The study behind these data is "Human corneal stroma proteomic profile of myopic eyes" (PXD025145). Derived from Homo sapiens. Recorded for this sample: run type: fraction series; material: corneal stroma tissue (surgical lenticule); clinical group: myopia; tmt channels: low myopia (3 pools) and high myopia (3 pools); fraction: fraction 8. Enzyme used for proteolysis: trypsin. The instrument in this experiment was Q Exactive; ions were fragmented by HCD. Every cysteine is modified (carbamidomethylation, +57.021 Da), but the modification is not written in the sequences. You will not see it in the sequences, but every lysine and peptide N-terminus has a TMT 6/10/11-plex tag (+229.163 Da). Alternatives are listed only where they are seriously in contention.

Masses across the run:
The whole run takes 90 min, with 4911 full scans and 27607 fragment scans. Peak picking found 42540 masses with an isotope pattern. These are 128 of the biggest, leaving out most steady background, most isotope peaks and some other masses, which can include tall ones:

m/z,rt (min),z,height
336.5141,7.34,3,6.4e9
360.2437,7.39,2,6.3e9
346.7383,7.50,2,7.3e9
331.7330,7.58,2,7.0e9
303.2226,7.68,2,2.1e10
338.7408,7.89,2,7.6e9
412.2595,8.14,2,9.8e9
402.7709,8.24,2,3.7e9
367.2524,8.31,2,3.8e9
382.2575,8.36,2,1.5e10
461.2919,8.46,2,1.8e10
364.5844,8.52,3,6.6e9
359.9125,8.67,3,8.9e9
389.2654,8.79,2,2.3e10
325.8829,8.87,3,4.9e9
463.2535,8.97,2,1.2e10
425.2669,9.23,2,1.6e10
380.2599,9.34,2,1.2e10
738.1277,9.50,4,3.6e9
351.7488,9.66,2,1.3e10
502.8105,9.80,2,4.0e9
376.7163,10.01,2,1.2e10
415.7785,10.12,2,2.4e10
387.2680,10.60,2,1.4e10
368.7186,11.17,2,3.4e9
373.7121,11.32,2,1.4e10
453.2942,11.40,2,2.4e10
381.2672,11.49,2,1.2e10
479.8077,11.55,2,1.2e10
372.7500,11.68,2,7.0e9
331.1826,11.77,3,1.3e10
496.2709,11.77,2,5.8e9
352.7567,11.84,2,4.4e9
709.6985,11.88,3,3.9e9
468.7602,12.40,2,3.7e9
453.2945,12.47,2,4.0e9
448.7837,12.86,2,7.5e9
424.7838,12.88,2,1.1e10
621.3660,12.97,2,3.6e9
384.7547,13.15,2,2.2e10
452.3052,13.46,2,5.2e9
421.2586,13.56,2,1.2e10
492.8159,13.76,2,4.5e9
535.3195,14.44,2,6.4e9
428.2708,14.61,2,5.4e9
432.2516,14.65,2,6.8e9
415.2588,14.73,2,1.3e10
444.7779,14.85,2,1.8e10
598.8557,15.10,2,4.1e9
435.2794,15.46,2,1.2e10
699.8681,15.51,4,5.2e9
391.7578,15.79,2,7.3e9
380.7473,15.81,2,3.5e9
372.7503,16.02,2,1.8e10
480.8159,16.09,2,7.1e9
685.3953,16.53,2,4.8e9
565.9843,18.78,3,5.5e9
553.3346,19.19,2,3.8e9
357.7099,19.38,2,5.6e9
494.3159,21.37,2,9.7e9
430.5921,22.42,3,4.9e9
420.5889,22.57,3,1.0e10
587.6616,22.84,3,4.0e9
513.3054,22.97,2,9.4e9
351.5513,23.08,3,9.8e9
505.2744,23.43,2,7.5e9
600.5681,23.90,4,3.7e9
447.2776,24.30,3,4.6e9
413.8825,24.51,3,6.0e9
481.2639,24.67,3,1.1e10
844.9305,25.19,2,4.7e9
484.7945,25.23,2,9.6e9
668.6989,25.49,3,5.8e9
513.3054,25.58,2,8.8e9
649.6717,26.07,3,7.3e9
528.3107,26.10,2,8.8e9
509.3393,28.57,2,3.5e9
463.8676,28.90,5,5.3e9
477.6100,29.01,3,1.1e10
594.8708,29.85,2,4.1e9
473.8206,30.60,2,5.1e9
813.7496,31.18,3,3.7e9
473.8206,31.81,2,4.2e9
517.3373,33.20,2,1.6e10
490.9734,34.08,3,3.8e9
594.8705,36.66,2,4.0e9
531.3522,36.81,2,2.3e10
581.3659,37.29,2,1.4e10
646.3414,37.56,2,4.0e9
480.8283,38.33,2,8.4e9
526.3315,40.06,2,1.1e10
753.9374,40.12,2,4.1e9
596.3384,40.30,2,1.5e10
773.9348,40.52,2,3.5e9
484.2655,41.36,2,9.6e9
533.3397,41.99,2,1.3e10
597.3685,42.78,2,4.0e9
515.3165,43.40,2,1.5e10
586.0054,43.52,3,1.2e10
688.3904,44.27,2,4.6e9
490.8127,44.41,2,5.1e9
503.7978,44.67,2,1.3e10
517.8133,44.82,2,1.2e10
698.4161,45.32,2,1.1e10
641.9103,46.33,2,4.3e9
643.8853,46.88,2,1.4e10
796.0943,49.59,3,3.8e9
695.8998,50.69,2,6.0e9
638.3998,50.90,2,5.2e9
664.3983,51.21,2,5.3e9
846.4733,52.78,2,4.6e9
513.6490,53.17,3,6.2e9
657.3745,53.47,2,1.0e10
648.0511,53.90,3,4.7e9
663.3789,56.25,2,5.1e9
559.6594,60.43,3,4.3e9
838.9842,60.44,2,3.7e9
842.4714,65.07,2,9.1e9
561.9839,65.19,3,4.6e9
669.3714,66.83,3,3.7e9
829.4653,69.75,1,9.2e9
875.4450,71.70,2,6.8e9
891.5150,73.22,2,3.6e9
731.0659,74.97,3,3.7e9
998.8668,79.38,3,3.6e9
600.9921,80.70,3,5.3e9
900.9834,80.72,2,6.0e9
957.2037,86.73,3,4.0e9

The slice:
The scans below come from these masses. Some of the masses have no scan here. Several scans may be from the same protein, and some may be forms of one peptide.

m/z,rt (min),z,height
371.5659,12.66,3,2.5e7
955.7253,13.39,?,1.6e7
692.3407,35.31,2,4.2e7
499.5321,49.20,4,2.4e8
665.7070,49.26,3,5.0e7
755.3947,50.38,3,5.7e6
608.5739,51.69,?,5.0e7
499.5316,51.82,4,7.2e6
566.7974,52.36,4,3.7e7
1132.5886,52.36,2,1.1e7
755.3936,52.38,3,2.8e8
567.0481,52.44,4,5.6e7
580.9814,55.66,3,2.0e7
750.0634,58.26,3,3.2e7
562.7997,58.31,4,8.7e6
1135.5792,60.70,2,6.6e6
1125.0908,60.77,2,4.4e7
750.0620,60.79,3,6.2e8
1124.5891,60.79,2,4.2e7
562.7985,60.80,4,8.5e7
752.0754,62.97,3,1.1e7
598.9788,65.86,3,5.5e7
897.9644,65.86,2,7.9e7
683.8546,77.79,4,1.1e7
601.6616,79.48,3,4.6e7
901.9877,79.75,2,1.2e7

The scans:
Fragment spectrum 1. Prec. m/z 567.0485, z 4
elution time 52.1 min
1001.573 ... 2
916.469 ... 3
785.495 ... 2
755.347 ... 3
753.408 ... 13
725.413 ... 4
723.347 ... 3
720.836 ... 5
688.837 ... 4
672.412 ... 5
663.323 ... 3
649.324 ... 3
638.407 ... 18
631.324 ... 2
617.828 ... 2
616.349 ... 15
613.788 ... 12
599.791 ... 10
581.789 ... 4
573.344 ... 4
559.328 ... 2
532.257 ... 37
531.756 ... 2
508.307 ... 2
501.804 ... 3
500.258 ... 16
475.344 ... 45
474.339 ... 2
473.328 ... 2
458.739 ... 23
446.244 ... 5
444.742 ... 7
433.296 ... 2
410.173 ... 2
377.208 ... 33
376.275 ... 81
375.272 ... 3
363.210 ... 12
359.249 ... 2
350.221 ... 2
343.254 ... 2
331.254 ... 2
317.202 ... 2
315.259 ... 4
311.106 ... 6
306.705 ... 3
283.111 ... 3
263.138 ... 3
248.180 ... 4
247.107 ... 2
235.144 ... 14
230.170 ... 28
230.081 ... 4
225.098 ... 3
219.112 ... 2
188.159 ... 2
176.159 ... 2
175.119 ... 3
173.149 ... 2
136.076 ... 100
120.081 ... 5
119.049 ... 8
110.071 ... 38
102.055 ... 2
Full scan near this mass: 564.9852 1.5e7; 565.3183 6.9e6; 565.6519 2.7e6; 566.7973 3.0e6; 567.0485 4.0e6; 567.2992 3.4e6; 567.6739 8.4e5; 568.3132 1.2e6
Top hit: SELGHYM(+15.99)YVDSVYVK with an M+1 precursor (confidence 0.99)
Source protein: MAM domain-containing protein 2 (MAMDC2, Q7Z304)
Assignments:
imm(E): 102.06
imm(H): 110.07
imm(Y): 136.08
cleaved tag: 230.17
internal YV-CO: 235.14
internal YV: 263.14
internal YM(+15.99)-CO: 283.11
internal YM(+15.99): 311.11
b1: 317.20
y1-NH3: 359.25
y1: 376.28
b5 2+: 377.21
internal M(+15.99)YV: 410.17
b2: 446.24
b6 2+: 458.74
y2: 475.34
b7 2+: 532.26
b3: 559.33
b8 2+: 613.79
b4: 616.35
y3: 638.41
b9 2+: 663.32
b10 2+: 720.84
a5: 725.41
b5: 753.41
b11-H2O 2+: 755.35
b6: 916.47

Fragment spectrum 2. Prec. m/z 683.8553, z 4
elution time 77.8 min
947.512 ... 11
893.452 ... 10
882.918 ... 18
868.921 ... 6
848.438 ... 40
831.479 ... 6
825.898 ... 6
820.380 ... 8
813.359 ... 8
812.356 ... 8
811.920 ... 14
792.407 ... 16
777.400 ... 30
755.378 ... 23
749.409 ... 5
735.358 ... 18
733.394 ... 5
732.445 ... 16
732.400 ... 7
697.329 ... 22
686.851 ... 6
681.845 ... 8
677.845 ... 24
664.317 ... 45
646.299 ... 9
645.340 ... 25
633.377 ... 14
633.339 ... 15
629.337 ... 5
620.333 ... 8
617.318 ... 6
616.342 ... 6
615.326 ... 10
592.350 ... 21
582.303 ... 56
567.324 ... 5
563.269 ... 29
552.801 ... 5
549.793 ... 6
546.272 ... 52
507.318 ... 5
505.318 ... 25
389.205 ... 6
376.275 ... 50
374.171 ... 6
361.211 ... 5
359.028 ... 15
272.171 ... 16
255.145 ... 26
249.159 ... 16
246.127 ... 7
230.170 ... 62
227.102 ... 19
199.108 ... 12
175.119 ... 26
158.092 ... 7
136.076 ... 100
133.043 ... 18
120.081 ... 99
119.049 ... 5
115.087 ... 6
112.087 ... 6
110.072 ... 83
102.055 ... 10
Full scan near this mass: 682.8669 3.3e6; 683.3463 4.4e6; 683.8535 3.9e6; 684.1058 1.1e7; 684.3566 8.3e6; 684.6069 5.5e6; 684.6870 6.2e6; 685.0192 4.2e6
Top hit: unidentified

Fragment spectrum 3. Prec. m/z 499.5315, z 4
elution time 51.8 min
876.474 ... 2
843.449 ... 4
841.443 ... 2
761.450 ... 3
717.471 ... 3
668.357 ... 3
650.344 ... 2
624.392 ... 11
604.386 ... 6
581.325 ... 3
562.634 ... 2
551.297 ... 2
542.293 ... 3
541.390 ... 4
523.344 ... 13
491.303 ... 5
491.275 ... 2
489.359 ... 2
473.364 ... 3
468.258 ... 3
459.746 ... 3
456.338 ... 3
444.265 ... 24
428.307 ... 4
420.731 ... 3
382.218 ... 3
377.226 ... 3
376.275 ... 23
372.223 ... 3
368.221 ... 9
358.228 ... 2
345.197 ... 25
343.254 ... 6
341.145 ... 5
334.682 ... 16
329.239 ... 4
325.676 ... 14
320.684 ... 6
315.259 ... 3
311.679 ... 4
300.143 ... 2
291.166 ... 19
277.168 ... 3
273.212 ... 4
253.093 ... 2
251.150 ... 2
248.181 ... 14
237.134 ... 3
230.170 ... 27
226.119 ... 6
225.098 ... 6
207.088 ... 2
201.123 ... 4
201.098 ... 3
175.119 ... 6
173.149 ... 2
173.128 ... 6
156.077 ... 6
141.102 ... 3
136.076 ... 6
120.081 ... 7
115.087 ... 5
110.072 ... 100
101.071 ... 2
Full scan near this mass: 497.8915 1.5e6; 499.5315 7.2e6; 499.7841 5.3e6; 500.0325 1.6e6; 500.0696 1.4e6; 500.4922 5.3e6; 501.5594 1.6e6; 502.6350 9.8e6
Top hit: N(+0.98)VHSILPQDHTFK (confidence 0.99)
Source protein: MAM domain-containing protein 2 (MAMDC2, Q7Z304)
Assignments:
imm(Q): 101.07
imm(H): 110.07
imm(F): 120.08
internal SI-CO: 173.13
internal SI: 201.12
internal HS-H2O: 207.09
internal HS: 225.10
internal PQ: 226.12
cleaved tag: 230.17
internal VH: 237.13
internal DH: 253.09
b3 2+: 291.17
b4-H2O 2+: 325.68
b4 2+: 334.68
internal PQD: 341.15
b1: 345.20
y4-H2O 2+: 372.22
y1: 376.28
b5-H2O 2+: 382.22
b2: 444.27
y2: 523.34
y7-H2O 2+: 542.29
y7 2+: 551.30
b3: 581.33
y3: 624.39
b4-H2O: 650.34
b4: 668.36
y4: 761.45
y5: 876.47

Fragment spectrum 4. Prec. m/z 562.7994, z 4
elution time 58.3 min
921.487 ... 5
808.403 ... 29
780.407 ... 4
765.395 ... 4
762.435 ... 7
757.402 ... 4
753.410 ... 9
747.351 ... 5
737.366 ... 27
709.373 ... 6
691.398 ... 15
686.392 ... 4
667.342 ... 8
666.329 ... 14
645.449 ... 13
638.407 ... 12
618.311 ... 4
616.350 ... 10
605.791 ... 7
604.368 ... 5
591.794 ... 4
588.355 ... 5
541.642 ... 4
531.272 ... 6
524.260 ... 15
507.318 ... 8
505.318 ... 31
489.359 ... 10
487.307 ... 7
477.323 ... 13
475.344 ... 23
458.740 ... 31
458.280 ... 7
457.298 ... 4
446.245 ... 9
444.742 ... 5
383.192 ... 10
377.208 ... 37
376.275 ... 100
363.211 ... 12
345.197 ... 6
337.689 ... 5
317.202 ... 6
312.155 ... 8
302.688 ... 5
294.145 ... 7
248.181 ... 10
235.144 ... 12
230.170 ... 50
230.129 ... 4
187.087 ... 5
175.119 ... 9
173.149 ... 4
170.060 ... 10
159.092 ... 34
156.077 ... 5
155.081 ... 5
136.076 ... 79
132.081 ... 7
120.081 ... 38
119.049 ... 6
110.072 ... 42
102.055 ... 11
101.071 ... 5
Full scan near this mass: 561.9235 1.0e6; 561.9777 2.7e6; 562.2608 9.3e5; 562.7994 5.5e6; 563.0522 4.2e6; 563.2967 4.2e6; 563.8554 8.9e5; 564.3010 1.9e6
Top hit: SELGHYMYVDSVYVK (confidence 0.99)
Source protein: MAM domain-containing protein 2 (MAMDC2, Q7Z304)
Assignments:
imm(E): 102.06
imm(H): 110.07
imm(Y): 136.08
cleaved tag: 230.17
b1: 317.20
y1: 376.28
b5 2+: 377.21
b2: 446.25
b6 2+: 458.74
y2: 475.34
b7 2+: 524.26
a4: 588.36
b8 2+: 605.79
b4: 616.35
y3: 638.41
b11-H2O 2+: 747.35
b5: 753.41
y11-NH3 2+: 808.40

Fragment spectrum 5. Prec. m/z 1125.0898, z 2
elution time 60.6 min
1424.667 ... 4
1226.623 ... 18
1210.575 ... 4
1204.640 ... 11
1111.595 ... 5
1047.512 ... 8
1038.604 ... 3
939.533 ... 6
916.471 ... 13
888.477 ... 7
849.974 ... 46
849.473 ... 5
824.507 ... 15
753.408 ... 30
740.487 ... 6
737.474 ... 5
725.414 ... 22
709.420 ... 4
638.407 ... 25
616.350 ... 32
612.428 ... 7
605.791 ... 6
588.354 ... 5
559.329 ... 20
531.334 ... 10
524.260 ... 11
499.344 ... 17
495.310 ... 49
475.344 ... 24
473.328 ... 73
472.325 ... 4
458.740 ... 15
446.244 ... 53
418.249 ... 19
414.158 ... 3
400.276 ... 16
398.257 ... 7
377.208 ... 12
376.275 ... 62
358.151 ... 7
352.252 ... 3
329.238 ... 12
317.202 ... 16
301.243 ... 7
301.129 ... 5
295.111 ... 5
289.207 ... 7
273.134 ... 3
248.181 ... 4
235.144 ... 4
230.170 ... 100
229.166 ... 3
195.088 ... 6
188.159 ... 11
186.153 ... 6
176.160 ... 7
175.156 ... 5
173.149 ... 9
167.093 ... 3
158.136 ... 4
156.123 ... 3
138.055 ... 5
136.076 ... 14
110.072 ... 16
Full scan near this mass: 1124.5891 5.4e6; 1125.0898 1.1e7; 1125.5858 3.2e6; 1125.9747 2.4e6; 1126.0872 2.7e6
Top hit: SELGHYMYVDSVYVK with an M+1 precursor (confidence 0.99)
Source protein: MAM domain-containing protein 2 (MAMDC2, Q7Z304)
Assignments:
imm(H): 110.07
imm(Y): 136.08
internal GH-CO: 167.09
internal GH: 195.09
cleaved tag: 230.17
internal HY-CO: 273.13
a1: 289.21
internal YM: 295.11
internal HY: 301.13
b1: 317.20
internal GHY: 358.15
y1: 376.28
a2: 418.25
b2: 446.24
y2: 475.34
b7 2+: 524.26
a3: 531.33
b3: 559.33
a4: 588.35
b8 2+: 605.79
b4: 616.35
y3: 638.41
a5: 725.41
y4: 737.47
b5: 753.41
y5: 824.51
a6: 888.48
b6: 916.47
y6: 939.53
y7: 1038.60
b7: 1047.51
b8: 1210.58
b10: 1424.67

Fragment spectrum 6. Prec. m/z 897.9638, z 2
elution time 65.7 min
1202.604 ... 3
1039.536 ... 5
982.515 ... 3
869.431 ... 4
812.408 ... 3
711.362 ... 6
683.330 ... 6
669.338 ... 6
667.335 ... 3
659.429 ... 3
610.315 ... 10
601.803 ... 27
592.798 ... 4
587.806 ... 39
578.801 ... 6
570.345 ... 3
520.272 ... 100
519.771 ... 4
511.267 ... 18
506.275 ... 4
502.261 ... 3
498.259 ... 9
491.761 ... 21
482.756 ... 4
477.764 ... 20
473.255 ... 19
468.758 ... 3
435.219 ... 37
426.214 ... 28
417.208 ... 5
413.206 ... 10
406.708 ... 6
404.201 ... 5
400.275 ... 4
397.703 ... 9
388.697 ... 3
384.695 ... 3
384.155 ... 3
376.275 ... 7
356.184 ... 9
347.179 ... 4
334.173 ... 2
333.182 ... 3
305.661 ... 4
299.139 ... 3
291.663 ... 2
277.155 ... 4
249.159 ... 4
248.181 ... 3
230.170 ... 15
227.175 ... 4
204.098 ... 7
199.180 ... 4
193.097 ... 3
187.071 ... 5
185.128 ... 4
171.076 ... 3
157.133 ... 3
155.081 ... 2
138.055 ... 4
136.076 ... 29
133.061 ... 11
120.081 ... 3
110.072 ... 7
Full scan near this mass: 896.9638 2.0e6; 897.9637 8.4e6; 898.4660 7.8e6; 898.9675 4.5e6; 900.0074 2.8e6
Top hit: AGDHTTGLGYYLLAN (confidence 0.99)
Source protein: MAM domain-containing protein 2 (MAMDC2, Q7Z304)
Assignments:
imm(H): 110.07
y1: 133.06
imm(Y): 136.08
internal LA-CO: 157.13
internal LA: 185.13
y2-NH3: 187.07
internal LL-CO: 199.18
y2: 204.10
internal LL: 227.18
cleaved tag: 230.17
internal YL-CO: 249.16
internal YL: 277.16
internal GYY: 384.16
b7-H2O 2+: 426.21
b7 2+: 435.22
b3: 473.26
b8-H2O 2+: 482.76
b8 2+: 491.76
b9-H2O 2+: 511.27
b9 2+: 520.27
b10-H2O 2+: 592.80
b10 2+: 601.80
b4: 610.32
b11 2+: 683.33
b5: 711.36
b6: 812.41
b7: 869.43
b8: 982.52
b9: 1039.54
b10: 1202.60

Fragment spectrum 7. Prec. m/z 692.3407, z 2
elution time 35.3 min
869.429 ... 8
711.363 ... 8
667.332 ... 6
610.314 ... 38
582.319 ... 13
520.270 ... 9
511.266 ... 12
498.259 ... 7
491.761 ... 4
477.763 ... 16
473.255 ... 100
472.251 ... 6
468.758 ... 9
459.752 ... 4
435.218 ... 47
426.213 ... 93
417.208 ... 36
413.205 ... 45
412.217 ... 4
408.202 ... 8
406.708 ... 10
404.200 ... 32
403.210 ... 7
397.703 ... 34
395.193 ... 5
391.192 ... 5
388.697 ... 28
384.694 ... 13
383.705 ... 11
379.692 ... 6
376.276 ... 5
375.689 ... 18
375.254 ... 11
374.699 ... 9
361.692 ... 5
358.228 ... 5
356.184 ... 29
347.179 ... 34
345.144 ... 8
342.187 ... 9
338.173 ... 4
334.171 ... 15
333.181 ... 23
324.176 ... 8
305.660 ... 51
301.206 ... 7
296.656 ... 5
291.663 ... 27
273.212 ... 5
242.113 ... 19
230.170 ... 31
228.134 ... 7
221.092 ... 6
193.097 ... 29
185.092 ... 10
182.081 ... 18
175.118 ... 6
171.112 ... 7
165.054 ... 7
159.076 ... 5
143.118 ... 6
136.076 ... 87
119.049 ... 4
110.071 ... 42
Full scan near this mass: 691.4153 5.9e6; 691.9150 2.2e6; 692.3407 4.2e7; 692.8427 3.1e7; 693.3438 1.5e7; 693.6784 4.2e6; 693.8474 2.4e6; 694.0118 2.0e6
Compared with scan 6, the neutral mass is about 411.25 Da lighter. The peaks in common include scan 6's b3, b4, b5, b7, b7 2+, b8 2+ and b9 2+.
Top hit: AGDHTTGLGYY (confidence 0.99)
Source protein: MAM domain-containing protein 2 (MAMDC2, Q7Z304)
Assignments:
imm(H): 110.07
imm(Y): 136.08
internal GL-CO: 143.12
internal TG: 159.08
internal GL: 171.11
y1: 182.08
internal GY-CO: 193.10
internal GY: 221.09
internal GLG: 228.13
cleaved tag: 230.17
a1: 273.21
b1: 301.21
y2: 345.14
b5-H2O 2+: 347.18
b5 2+: 356.18
b2: 358.23
b6-H2O 2+: 397.70
b6 2+: 406.71
b7-H2O 2+: 426.21
b7 2+: 435.22
b3: 473.26
b8 2+: 491.76
b9-H2O 2+: 511.27
b9 2+: 520.27
a4: 582.32
b4: 610.31
b5: 711.36
b7: 869.43

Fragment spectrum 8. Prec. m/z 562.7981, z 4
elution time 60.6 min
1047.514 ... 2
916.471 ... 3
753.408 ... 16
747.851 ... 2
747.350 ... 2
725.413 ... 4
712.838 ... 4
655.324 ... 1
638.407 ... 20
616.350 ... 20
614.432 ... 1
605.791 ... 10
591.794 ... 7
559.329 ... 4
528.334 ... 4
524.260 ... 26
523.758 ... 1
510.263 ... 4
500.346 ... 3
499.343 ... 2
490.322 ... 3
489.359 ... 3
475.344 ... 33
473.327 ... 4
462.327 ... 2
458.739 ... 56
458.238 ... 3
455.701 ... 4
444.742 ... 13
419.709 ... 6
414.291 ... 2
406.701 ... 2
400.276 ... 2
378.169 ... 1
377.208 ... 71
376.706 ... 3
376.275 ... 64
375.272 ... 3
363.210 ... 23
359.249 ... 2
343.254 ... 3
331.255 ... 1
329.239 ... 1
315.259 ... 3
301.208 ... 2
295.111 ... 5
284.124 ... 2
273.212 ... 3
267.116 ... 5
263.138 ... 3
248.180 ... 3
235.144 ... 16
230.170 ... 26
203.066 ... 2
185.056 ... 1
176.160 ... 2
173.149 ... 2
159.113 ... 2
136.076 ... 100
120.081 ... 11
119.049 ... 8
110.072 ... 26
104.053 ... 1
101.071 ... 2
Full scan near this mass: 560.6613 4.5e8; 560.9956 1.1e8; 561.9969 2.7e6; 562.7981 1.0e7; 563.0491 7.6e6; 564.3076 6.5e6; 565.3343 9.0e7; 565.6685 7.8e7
Same precursor as scan 4, but 2 min later. Recurring here: that scan's b5, b5 2+, b6 2+, b7 2+, b8 2+, y1, y2 and y3.
Top hit: SELGHYMYVDSVYVK (confidence 0.99)
Source protein: MAM domain-containing protein 2 (MAMDC2, Q7Z304)
Assignments:
imm(M): 104.05
imm(H): 110.07
imm(Y): 136.08
internal DS-H2O: 185.06
internal DS: 203.07
cleaved tag: 230.17
internal YV-CO: 235.14
internal YV: 263.14
internal YM-CO: 267.12
internal YM: 295.11
y1-NH3: 359.25
y1: 376.28
b5 2+: 377.21
internal YVD: 378.17
b6 2+: 458.74
y2: 475.34
b7 2+: 524.26
b3: 559.33
b8 2+: 605.79
b4: 616.35
y3: 638.41
b9 2+: 655.32
b10 2+: 712.84
a5: 725.41
b11-H2O 2+: 747.35
b11-H2O 2+ iso1: 747.85
b5: 753.41
b6: 916.47
b7: 1047.51

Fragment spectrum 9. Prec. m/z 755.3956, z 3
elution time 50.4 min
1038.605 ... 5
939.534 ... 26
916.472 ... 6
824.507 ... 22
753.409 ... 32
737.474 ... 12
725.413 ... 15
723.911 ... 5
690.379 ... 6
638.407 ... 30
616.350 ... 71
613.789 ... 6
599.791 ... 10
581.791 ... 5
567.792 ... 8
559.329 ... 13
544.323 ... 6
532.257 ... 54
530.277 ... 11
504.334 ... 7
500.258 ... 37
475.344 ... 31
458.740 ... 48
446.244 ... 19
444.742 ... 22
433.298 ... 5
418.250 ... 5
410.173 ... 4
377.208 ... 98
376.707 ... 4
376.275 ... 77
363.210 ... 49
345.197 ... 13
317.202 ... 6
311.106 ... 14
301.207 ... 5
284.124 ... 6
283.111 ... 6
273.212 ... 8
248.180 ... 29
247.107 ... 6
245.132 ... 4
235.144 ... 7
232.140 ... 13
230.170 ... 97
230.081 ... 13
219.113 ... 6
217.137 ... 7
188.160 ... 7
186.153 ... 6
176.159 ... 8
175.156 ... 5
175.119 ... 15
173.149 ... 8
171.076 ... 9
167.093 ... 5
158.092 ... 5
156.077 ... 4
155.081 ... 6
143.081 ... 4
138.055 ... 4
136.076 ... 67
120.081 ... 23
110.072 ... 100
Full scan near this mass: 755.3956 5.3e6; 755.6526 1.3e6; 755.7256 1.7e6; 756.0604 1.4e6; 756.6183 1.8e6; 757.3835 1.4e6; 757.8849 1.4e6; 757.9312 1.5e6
Compared with scan 4, the neutral mass is about 16.00 Da heavier. Recurring here: that scan's b2, b4, b5, b5 2+, b6 2+, y1, y2 and y3. Shifted by that mass, divided by the ion's charge: scan 4's b7 2+ to 532.26, b8 2+ to 613.79.
Top hit: SELGHYM(+15.99)YVDSVYVK (confidence 0.99)
Source protein: MAM domain-containing protein 2 (MAMDC2, Q7Z304)
Assignments:
imm(H): 110.07
imm(Y): 136.08
cleaved tag: 230.17
internal YM(+15.99)-CO: 283.11
internal YM(+15.99): 311.11
b1: 317.20
y1: 376.28
b5 2+: 377.21
internal M(+15.99)YV: 410.17
a2: 418.25
b2: 446.24
b6 2+: 458.74
y2: 475.34
b7 2+: 532.26
b3: 559.33
b8 2+: 613.79
b4: 616.35
y3: 638.41
a5: 725.41
y4: 737.47
b5: 753.41
y5: 824.51
b6: 916.47
y6: 939.53
y7: 1038.61

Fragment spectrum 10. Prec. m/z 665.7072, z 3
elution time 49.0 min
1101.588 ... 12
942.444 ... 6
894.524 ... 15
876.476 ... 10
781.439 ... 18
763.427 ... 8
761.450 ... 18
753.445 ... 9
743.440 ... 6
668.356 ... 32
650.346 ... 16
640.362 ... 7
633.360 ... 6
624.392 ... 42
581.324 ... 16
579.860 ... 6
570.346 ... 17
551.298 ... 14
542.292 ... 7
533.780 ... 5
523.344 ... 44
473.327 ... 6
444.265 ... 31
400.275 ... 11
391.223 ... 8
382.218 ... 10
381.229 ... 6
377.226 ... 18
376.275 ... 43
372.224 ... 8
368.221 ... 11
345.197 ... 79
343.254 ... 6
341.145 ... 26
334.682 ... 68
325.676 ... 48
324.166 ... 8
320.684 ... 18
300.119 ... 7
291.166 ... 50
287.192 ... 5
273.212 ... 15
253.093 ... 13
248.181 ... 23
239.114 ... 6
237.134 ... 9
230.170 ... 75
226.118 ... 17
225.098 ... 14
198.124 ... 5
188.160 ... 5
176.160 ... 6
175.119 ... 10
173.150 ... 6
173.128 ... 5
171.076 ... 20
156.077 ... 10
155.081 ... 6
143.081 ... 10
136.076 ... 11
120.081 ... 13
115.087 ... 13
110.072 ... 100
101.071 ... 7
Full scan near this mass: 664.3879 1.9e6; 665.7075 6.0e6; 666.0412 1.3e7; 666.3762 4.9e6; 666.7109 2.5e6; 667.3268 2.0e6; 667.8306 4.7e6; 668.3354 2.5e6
Same neutral mass as scan 3, at another charge, but 3 min earlier. Shared peaks include that scan's b4, b4 2+, y1, y2, y3, y4, y5 and y7 2+.
Top hit: N(+0.98)VHSILPQDHTFK (confidence 0.99)
Source protein: MAM domain-containing protein 2 (MAMDC2, Q7Z304)
Assignments:
imm(Q): 101.07
imm(H): 110.07
imm(F): 120.08
internal PQ-CO: 198.12
internal HS: 225.10
internal PQ: 226.12
cleaved tag: 230.17
internal VH: 237.13
internal HT: 239.11
internal DH: 253.09
b3 2+: 291.17
internal VHS: 324.17
b4-H2O 2+: 325.68
b4 2+: 334.68
internal PQD: 341.15
b1: 345.20
y4-H2O 2+: 372.22
y1: 376.28
y4 2+: 381.23
b5-H2O 2+: 382.22
b5 2+: 391.22
b2: 444.27
y2: 523.34
y7-H2O 2+: 542.29
y7 2+: 551.30
b3: 581.32
y3: 624.39
a4: 640.36
b4-H2O: 650.35
b4: 668.36
y4-H2O: 743.44
a5: 753.45
y4: 761.45
b5-H2O: 763.43
b5: 781.44
y5: 876.48
b6: 894.52
y7: 1101.59

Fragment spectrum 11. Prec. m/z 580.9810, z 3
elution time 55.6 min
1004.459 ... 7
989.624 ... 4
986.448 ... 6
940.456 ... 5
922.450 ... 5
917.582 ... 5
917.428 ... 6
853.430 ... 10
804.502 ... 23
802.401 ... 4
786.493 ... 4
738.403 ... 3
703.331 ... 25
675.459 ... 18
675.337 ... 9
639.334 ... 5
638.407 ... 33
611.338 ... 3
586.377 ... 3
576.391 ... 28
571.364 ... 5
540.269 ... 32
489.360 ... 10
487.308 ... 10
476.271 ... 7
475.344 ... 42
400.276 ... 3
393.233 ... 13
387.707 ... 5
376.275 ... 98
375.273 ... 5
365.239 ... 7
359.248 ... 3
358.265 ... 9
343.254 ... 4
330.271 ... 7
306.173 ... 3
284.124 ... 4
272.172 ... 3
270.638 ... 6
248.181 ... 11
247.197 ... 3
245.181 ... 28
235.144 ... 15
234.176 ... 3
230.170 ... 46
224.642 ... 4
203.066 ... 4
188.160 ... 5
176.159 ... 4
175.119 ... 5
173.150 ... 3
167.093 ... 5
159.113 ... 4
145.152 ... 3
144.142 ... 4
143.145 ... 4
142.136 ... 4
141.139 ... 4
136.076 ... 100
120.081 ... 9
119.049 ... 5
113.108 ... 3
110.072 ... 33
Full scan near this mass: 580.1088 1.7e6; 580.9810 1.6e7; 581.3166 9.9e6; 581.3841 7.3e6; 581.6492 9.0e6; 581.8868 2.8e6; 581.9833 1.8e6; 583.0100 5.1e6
Compared with scan 9, the neutral mass is about 523.24 Da lighter. The peaks in common include scan 9's y1, y2 and y3. Moved by the same mass: scan 9's b6 to 393.23 (b1 here).
Top hit: YM(+15.99)YVDSVYVK (confidence 0.99)
Source protein: MAM domain-containing protein 2 (MAMDC2, Q7Z304)
Assignments:
imm(Y): 136.08
internal DS: 203.07
cleaved tag: 230.17
y1-H2O: 358.27
y1-NH3: 359.25
a1: 365.24
y1: 376.28
b1: 393.23
y2: 475.34
b2-CH4SO: 476.27
b2: 540.27
y3: 638.41
b3-CH4SO: 639.33
a3: 675.34
b3: 703.33
b4-CH4SO: 738.40
b4: 802.40
b5-CH4SO: 853.43
b5: 917.43
b6-CH4SO: 940.46
b6-H2O: 986.45
b6: 1004.46

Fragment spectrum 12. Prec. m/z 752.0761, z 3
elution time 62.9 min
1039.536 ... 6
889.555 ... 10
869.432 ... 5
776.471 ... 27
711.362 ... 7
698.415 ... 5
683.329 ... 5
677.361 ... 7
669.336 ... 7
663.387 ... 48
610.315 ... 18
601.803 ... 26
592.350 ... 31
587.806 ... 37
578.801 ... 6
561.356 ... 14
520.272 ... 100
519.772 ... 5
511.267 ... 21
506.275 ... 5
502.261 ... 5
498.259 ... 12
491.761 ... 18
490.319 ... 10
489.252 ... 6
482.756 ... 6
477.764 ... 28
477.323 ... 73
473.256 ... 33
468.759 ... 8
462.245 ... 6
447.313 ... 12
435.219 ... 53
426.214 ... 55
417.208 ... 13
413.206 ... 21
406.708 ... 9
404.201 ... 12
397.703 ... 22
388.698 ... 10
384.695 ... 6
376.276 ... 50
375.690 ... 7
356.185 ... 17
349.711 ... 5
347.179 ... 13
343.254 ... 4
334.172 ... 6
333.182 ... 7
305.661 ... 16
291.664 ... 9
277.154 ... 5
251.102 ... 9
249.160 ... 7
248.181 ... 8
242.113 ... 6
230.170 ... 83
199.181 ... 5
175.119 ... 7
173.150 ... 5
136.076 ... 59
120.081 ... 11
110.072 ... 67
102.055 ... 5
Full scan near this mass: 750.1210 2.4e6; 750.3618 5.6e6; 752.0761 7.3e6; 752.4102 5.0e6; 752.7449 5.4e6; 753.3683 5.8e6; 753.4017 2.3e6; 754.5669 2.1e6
Compared with scan 6, the neutral mass is about 459.29 Da heavier. The peaks in common include that scan's b5, b7, b7 2+, b8 2+, b9, b9 2+, b10 2+ and b11 2+. Shifted by that mass: scan 6's y1 to 592.35 (y3 here), y2 to 663.39 (y4 here).
Top hit: AGDHTTGLGYYLLAN(+0.98)TK (confidence 0.99)
Source protein: MAM domain-containing protein 2 (MAMDC2, Q7Z304)
Assignments:
imm(H): 110.07
imm(Y): 136.08
cleaved tag: 230.17
internal YL-CO: 249.16
internal YL: 277.15
b4 2+: 305.66
b5-H2O 2+: 347.18
b5 2+: 356.19
y1: 376.28
b6-H2O 2+: 397.70
b6 2+: 406.71
b7-H2O 2+: 426.21
b7 2+: 435.22
b3: 473.26
y2: 477.32
b8-H2O 2+: 482.76
b8 2+: 491.76
b9-H2O 2+: 511.27
b9 2+: 520.27
y3: 592.35
b10 2+: 601.80
b4: 610.32
y4: 663.39
b11 2+: 683.33
b5: 711.36
y5: 776.47
b7: 869.43
y6: 889.56
b9: 1039.54

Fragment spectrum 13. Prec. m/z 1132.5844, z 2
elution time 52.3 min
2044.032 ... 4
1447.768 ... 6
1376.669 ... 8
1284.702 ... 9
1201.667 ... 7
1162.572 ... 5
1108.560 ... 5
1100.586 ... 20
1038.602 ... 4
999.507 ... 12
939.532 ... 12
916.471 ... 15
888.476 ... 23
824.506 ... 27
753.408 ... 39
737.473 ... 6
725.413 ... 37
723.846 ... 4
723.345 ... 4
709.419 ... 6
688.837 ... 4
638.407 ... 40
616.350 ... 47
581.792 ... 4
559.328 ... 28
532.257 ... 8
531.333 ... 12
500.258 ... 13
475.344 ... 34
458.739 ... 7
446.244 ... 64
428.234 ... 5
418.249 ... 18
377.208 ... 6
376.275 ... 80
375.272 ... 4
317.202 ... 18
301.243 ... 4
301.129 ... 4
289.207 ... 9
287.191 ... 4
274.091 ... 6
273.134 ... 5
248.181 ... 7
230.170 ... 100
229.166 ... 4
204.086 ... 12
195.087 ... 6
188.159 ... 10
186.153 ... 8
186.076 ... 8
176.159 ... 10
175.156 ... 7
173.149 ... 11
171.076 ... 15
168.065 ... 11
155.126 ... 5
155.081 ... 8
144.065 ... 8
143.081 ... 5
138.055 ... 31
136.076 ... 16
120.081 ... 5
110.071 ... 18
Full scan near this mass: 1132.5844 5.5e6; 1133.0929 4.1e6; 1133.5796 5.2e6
The same neutral mass as scan 9, in a different charge state, but 2 min later. Shared peaks include scan 9's b7 2+, y1, y2, y3, y4, y5, y6 and y7.
Top hit: SELGHYM(+15.99)YVDSVYVK (confidence 0.99)
Source protein: MAM domain-containing protein 2 (MAMDC2, Q7Z304)
Assignments:
imm(H): 110.07
imm(Y): 136.08
internal GH: 195.09
cleaved tag: 230.17
internal HY-CO: 273.13
a1: 289.21
internal HY: 301.13
b1: 317.20
y1: 376.28
a2: 418.25
b2-H2O: 428.23
b2: 446.24
y2: 475.34
a3: 531.33
b7 2+: 532.26
b3: 559.33
b4: 616.35
y3: 638.41
a5: 725.41
y4: 737.47
b5: 753.41
y5: 824.51
a6: 888.48
b6: 916.47
y6: 939.53
b7-CH4SO: 999.51
y7: 1038.60
p-CH4SO 2+: 1100.59
b8-CH4SO: 1162.57
y8: 1201.67
y9-CH4SO: 1284.70
b10-CH4SO: 1376.67
y10-CH4SO: 1447.77

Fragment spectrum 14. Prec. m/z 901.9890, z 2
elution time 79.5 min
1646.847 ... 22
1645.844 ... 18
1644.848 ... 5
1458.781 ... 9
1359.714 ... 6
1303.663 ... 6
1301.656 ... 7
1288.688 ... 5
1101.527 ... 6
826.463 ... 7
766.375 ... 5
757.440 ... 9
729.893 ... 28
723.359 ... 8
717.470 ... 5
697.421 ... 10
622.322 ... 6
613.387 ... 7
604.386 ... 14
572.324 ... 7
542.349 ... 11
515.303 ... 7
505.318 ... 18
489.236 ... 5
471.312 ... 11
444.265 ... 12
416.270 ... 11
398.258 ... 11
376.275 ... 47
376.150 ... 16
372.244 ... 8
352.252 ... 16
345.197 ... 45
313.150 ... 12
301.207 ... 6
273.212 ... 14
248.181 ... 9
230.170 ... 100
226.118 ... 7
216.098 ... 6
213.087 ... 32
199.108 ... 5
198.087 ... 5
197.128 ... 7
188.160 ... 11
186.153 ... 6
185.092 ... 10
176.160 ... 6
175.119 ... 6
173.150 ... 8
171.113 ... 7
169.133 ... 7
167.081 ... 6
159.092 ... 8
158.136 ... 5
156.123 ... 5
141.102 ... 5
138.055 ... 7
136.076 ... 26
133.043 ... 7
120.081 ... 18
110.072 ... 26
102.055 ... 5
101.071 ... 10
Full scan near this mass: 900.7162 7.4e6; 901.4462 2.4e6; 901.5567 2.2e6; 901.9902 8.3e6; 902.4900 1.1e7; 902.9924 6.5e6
Top hit: DVAGLYEEIWK and a sodium ion in place of a proton (+21.982 Da), position not fixed by the fragments (confidence 0.90)
Source protein: MAM domain-containing protein 2 (MAMDC2, Q7Z304)
Assignments:
imm(E): 102.06
imm(Y): 136.08
imm(W): 159.09
cleaved tag: 230.17
b1: 345.20
y1: 376.28
a2: 416.27
b2: 444.27
b3: 515.30
b4: 572.32
y10 2+: 729.89
y4: 826.46
y9: 1359.71
y10: 1458.78

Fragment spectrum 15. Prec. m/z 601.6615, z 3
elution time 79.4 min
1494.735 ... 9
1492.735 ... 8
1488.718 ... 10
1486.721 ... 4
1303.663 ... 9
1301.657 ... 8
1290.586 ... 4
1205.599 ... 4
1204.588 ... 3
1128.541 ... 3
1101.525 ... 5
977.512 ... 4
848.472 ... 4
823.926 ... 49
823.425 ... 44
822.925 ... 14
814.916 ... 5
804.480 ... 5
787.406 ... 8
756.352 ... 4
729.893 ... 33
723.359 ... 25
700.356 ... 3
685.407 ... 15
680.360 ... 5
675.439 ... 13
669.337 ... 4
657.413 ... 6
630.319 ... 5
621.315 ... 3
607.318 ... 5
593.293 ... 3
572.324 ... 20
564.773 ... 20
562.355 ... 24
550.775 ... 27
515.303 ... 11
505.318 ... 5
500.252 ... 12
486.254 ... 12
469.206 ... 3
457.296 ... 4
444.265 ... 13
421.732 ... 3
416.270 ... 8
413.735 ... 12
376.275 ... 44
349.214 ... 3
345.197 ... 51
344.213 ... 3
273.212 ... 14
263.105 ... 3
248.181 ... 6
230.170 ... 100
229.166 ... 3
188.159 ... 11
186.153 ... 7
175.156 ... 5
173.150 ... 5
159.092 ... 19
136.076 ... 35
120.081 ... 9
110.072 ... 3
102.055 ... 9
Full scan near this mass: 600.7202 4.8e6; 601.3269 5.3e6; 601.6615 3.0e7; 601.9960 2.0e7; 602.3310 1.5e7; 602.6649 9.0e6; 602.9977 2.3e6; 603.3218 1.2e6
The same neutral mass as scan 14, at another charge and at about the same time. A modification may sit on another residue here, which would move the fragments between the two sites. Recurring here: scan 14's b1, b2, b3, b4, y1 and y10 2+.
Top hit: DVAGLYEEIWK with a sodium ion in place of a proton (+21.982 Da) (unlocalised) (confidence 0.90)
Source protein: MAM domain-containing protein 2 (MAMDC2, Q7Z304)
Assignments:
imm(E): 102.06
imm(Y): 136.08
imm(W): 159.09
cleaved tag: 230.17
b1: 345.20
y1: 376.28
a2: 416.27
b2: 444.27
b3: 515.30
y2: 562.36
b4: 572.32
a5: 657.41
y3: 675.44
y9 2+: 680.36
b5: 685.41
y10 2+: 729.89
y4: 804.48
b6: 848.47
b8: 1128.54

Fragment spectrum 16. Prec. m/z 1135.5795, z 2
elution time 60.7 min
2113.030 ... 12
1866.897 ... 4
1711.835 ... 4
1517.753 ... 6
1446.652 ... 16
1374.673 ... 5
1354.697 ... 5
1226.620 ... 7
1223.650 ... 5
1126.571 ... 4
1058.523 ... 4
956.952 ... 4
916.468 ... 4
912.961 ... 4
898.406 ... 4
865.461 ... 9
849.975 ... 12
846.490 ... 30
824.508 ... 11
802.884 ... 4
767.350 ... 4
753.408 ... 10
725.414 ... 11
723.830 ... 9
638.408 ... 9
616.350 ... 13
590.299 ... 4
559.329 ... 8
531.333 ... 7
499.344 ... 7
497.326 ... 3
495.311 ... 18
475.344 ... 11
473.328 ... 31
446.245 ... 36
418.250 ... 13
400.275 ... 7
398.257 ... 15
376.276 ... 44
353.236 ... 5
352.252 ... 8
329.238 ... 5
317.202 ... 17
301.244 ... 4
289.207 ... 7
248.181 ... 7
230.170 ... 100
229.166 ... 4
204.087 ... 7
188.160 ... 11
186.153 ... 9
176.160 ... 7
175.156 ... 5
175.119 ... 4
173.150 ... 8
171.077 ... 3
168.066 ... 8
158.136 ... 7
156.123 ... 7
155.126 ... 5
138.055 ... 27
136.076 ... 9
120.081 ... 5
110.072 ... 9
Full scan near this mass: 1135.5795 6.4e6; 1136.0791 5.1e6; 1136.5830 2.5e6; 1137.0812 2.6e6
Against scan 4, this peptide measures about 21.98 Da heavier. Shared peaks include that scan's b1, b2, b4, b5, y1, y2 and y3.
Top hit: SELGHYMYVDSVYVK with a sodium ion in place of a proton (+21.982 Da); the site is not settled (confidence 0.90)
Source protein: MAM domain-containing protein 2 (MAMDC2, Q7Z304)
Assignments:
imm(H): 110.07
imm(Y): 136.08
cleaved tag: 230.17
a1: 289.21
b1: 317.20
y1: 376.28
a2: 418.25
b2: 446.25
y2: 475.34
a3: 531.33
b3: 559.33
b4: 616.35
y3: 638.41
b10 2+: 723.83
a5: 725.41
b5: 753.41
b11 2+: 767.35
y5: 824.51
b13 2+: 898.41
y13 2+: 912.96
b6: 916.47
p-H2O 2+: 1126.57
y8: 1223.65
y9: 1354.70
b10: 1446.65
y10: 1517.75
y12: 1711.84

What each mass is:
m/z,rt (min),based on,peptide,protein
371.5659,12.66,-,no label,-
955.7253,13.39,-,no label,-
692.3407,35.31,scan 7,AGDHTTGLGYY,MAMDC2
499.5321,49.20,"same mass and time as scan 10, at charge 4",N(+0.98)VHSILPQDHTFK,MAMDC2
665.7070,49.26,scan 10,N(+0.98)VHSILPQDHTFK,MAMDC2
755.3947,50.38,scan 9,SELGHYM(+15.99)YVDSVYVK,MAMDC2
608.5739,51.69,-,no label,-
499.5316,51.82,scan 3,N(+0.98)VHSILPQDHTFK,MAMDC2
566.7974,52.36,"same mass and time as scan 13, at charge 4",SELGHYM(+15.99)YVDSVYVK,MAMDC2
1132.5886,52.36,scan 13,SELGHYM(+15.99)YVDSVYVK,MAMDC2
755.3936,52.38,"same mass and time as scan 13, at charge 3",SELGHYM(+15.99)YVDSVYVK,MAMDC2
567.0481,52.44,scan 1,SELGHYM(+15.99)YVDSVYVK with an M+1 precursor,MAMDC2
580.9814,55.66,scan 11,YM(+15.99)YVDSVYVK,MAMDC2
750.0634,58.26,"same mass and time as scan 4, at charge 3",SELGHYMYVDSVYVK,MAMDC2
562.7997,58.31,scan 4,SELGHYMYVDSVYVK,MAMDC2
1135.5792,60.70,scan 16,"SELGHYMYVDSVYVK and a sodium ion in place of a proton (+21.982 Da), position not fixed by the fragments",MAMDC2
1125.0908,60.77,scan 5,SELGHYMYVDSVYVK with an M+1 precursor,MAMDC2
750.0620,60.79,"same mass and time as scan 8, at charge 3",SELGHYMYVDSVYVK,MAMDC2
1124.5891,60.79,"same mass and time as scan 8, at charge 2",SELGHYMYVDSVYVK,MAMDC2
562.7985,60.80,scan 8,SELGHYMYVDSVYVK,MAMDC2
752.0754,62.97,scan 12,AGDHTTGLGYYLLAN(+0.98)TK,MAMDC2
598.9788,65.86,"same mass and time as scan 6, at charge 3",AGDHTTGLGYYLLAN,MAMDC2
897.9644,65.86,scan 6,AGDHTTGLGYYLLAN,MAMDC2
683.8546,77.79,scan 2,no label,-
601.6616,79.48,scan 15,"DVAGLYEEIWK plus a sodium ion in place of a proton (+21.982 Da), site not determined",MAMDC2
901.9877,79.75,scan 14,DVAGLYEEIWK with a sodium ion in place of a proton (+21.982 Da); the site is not settled,MAMDC2

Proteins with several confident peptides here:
- Scans 1, 3, 4, 5, 6, 7, 8, 9, 10, 11, 12, 13, 14, 15 and 16: 7 peptides of MAM domain-containing protein 2 (MAMDC2, Q7Z304). These scans cover residues 199-226, 267-277 and 372-388 of its 686 residues.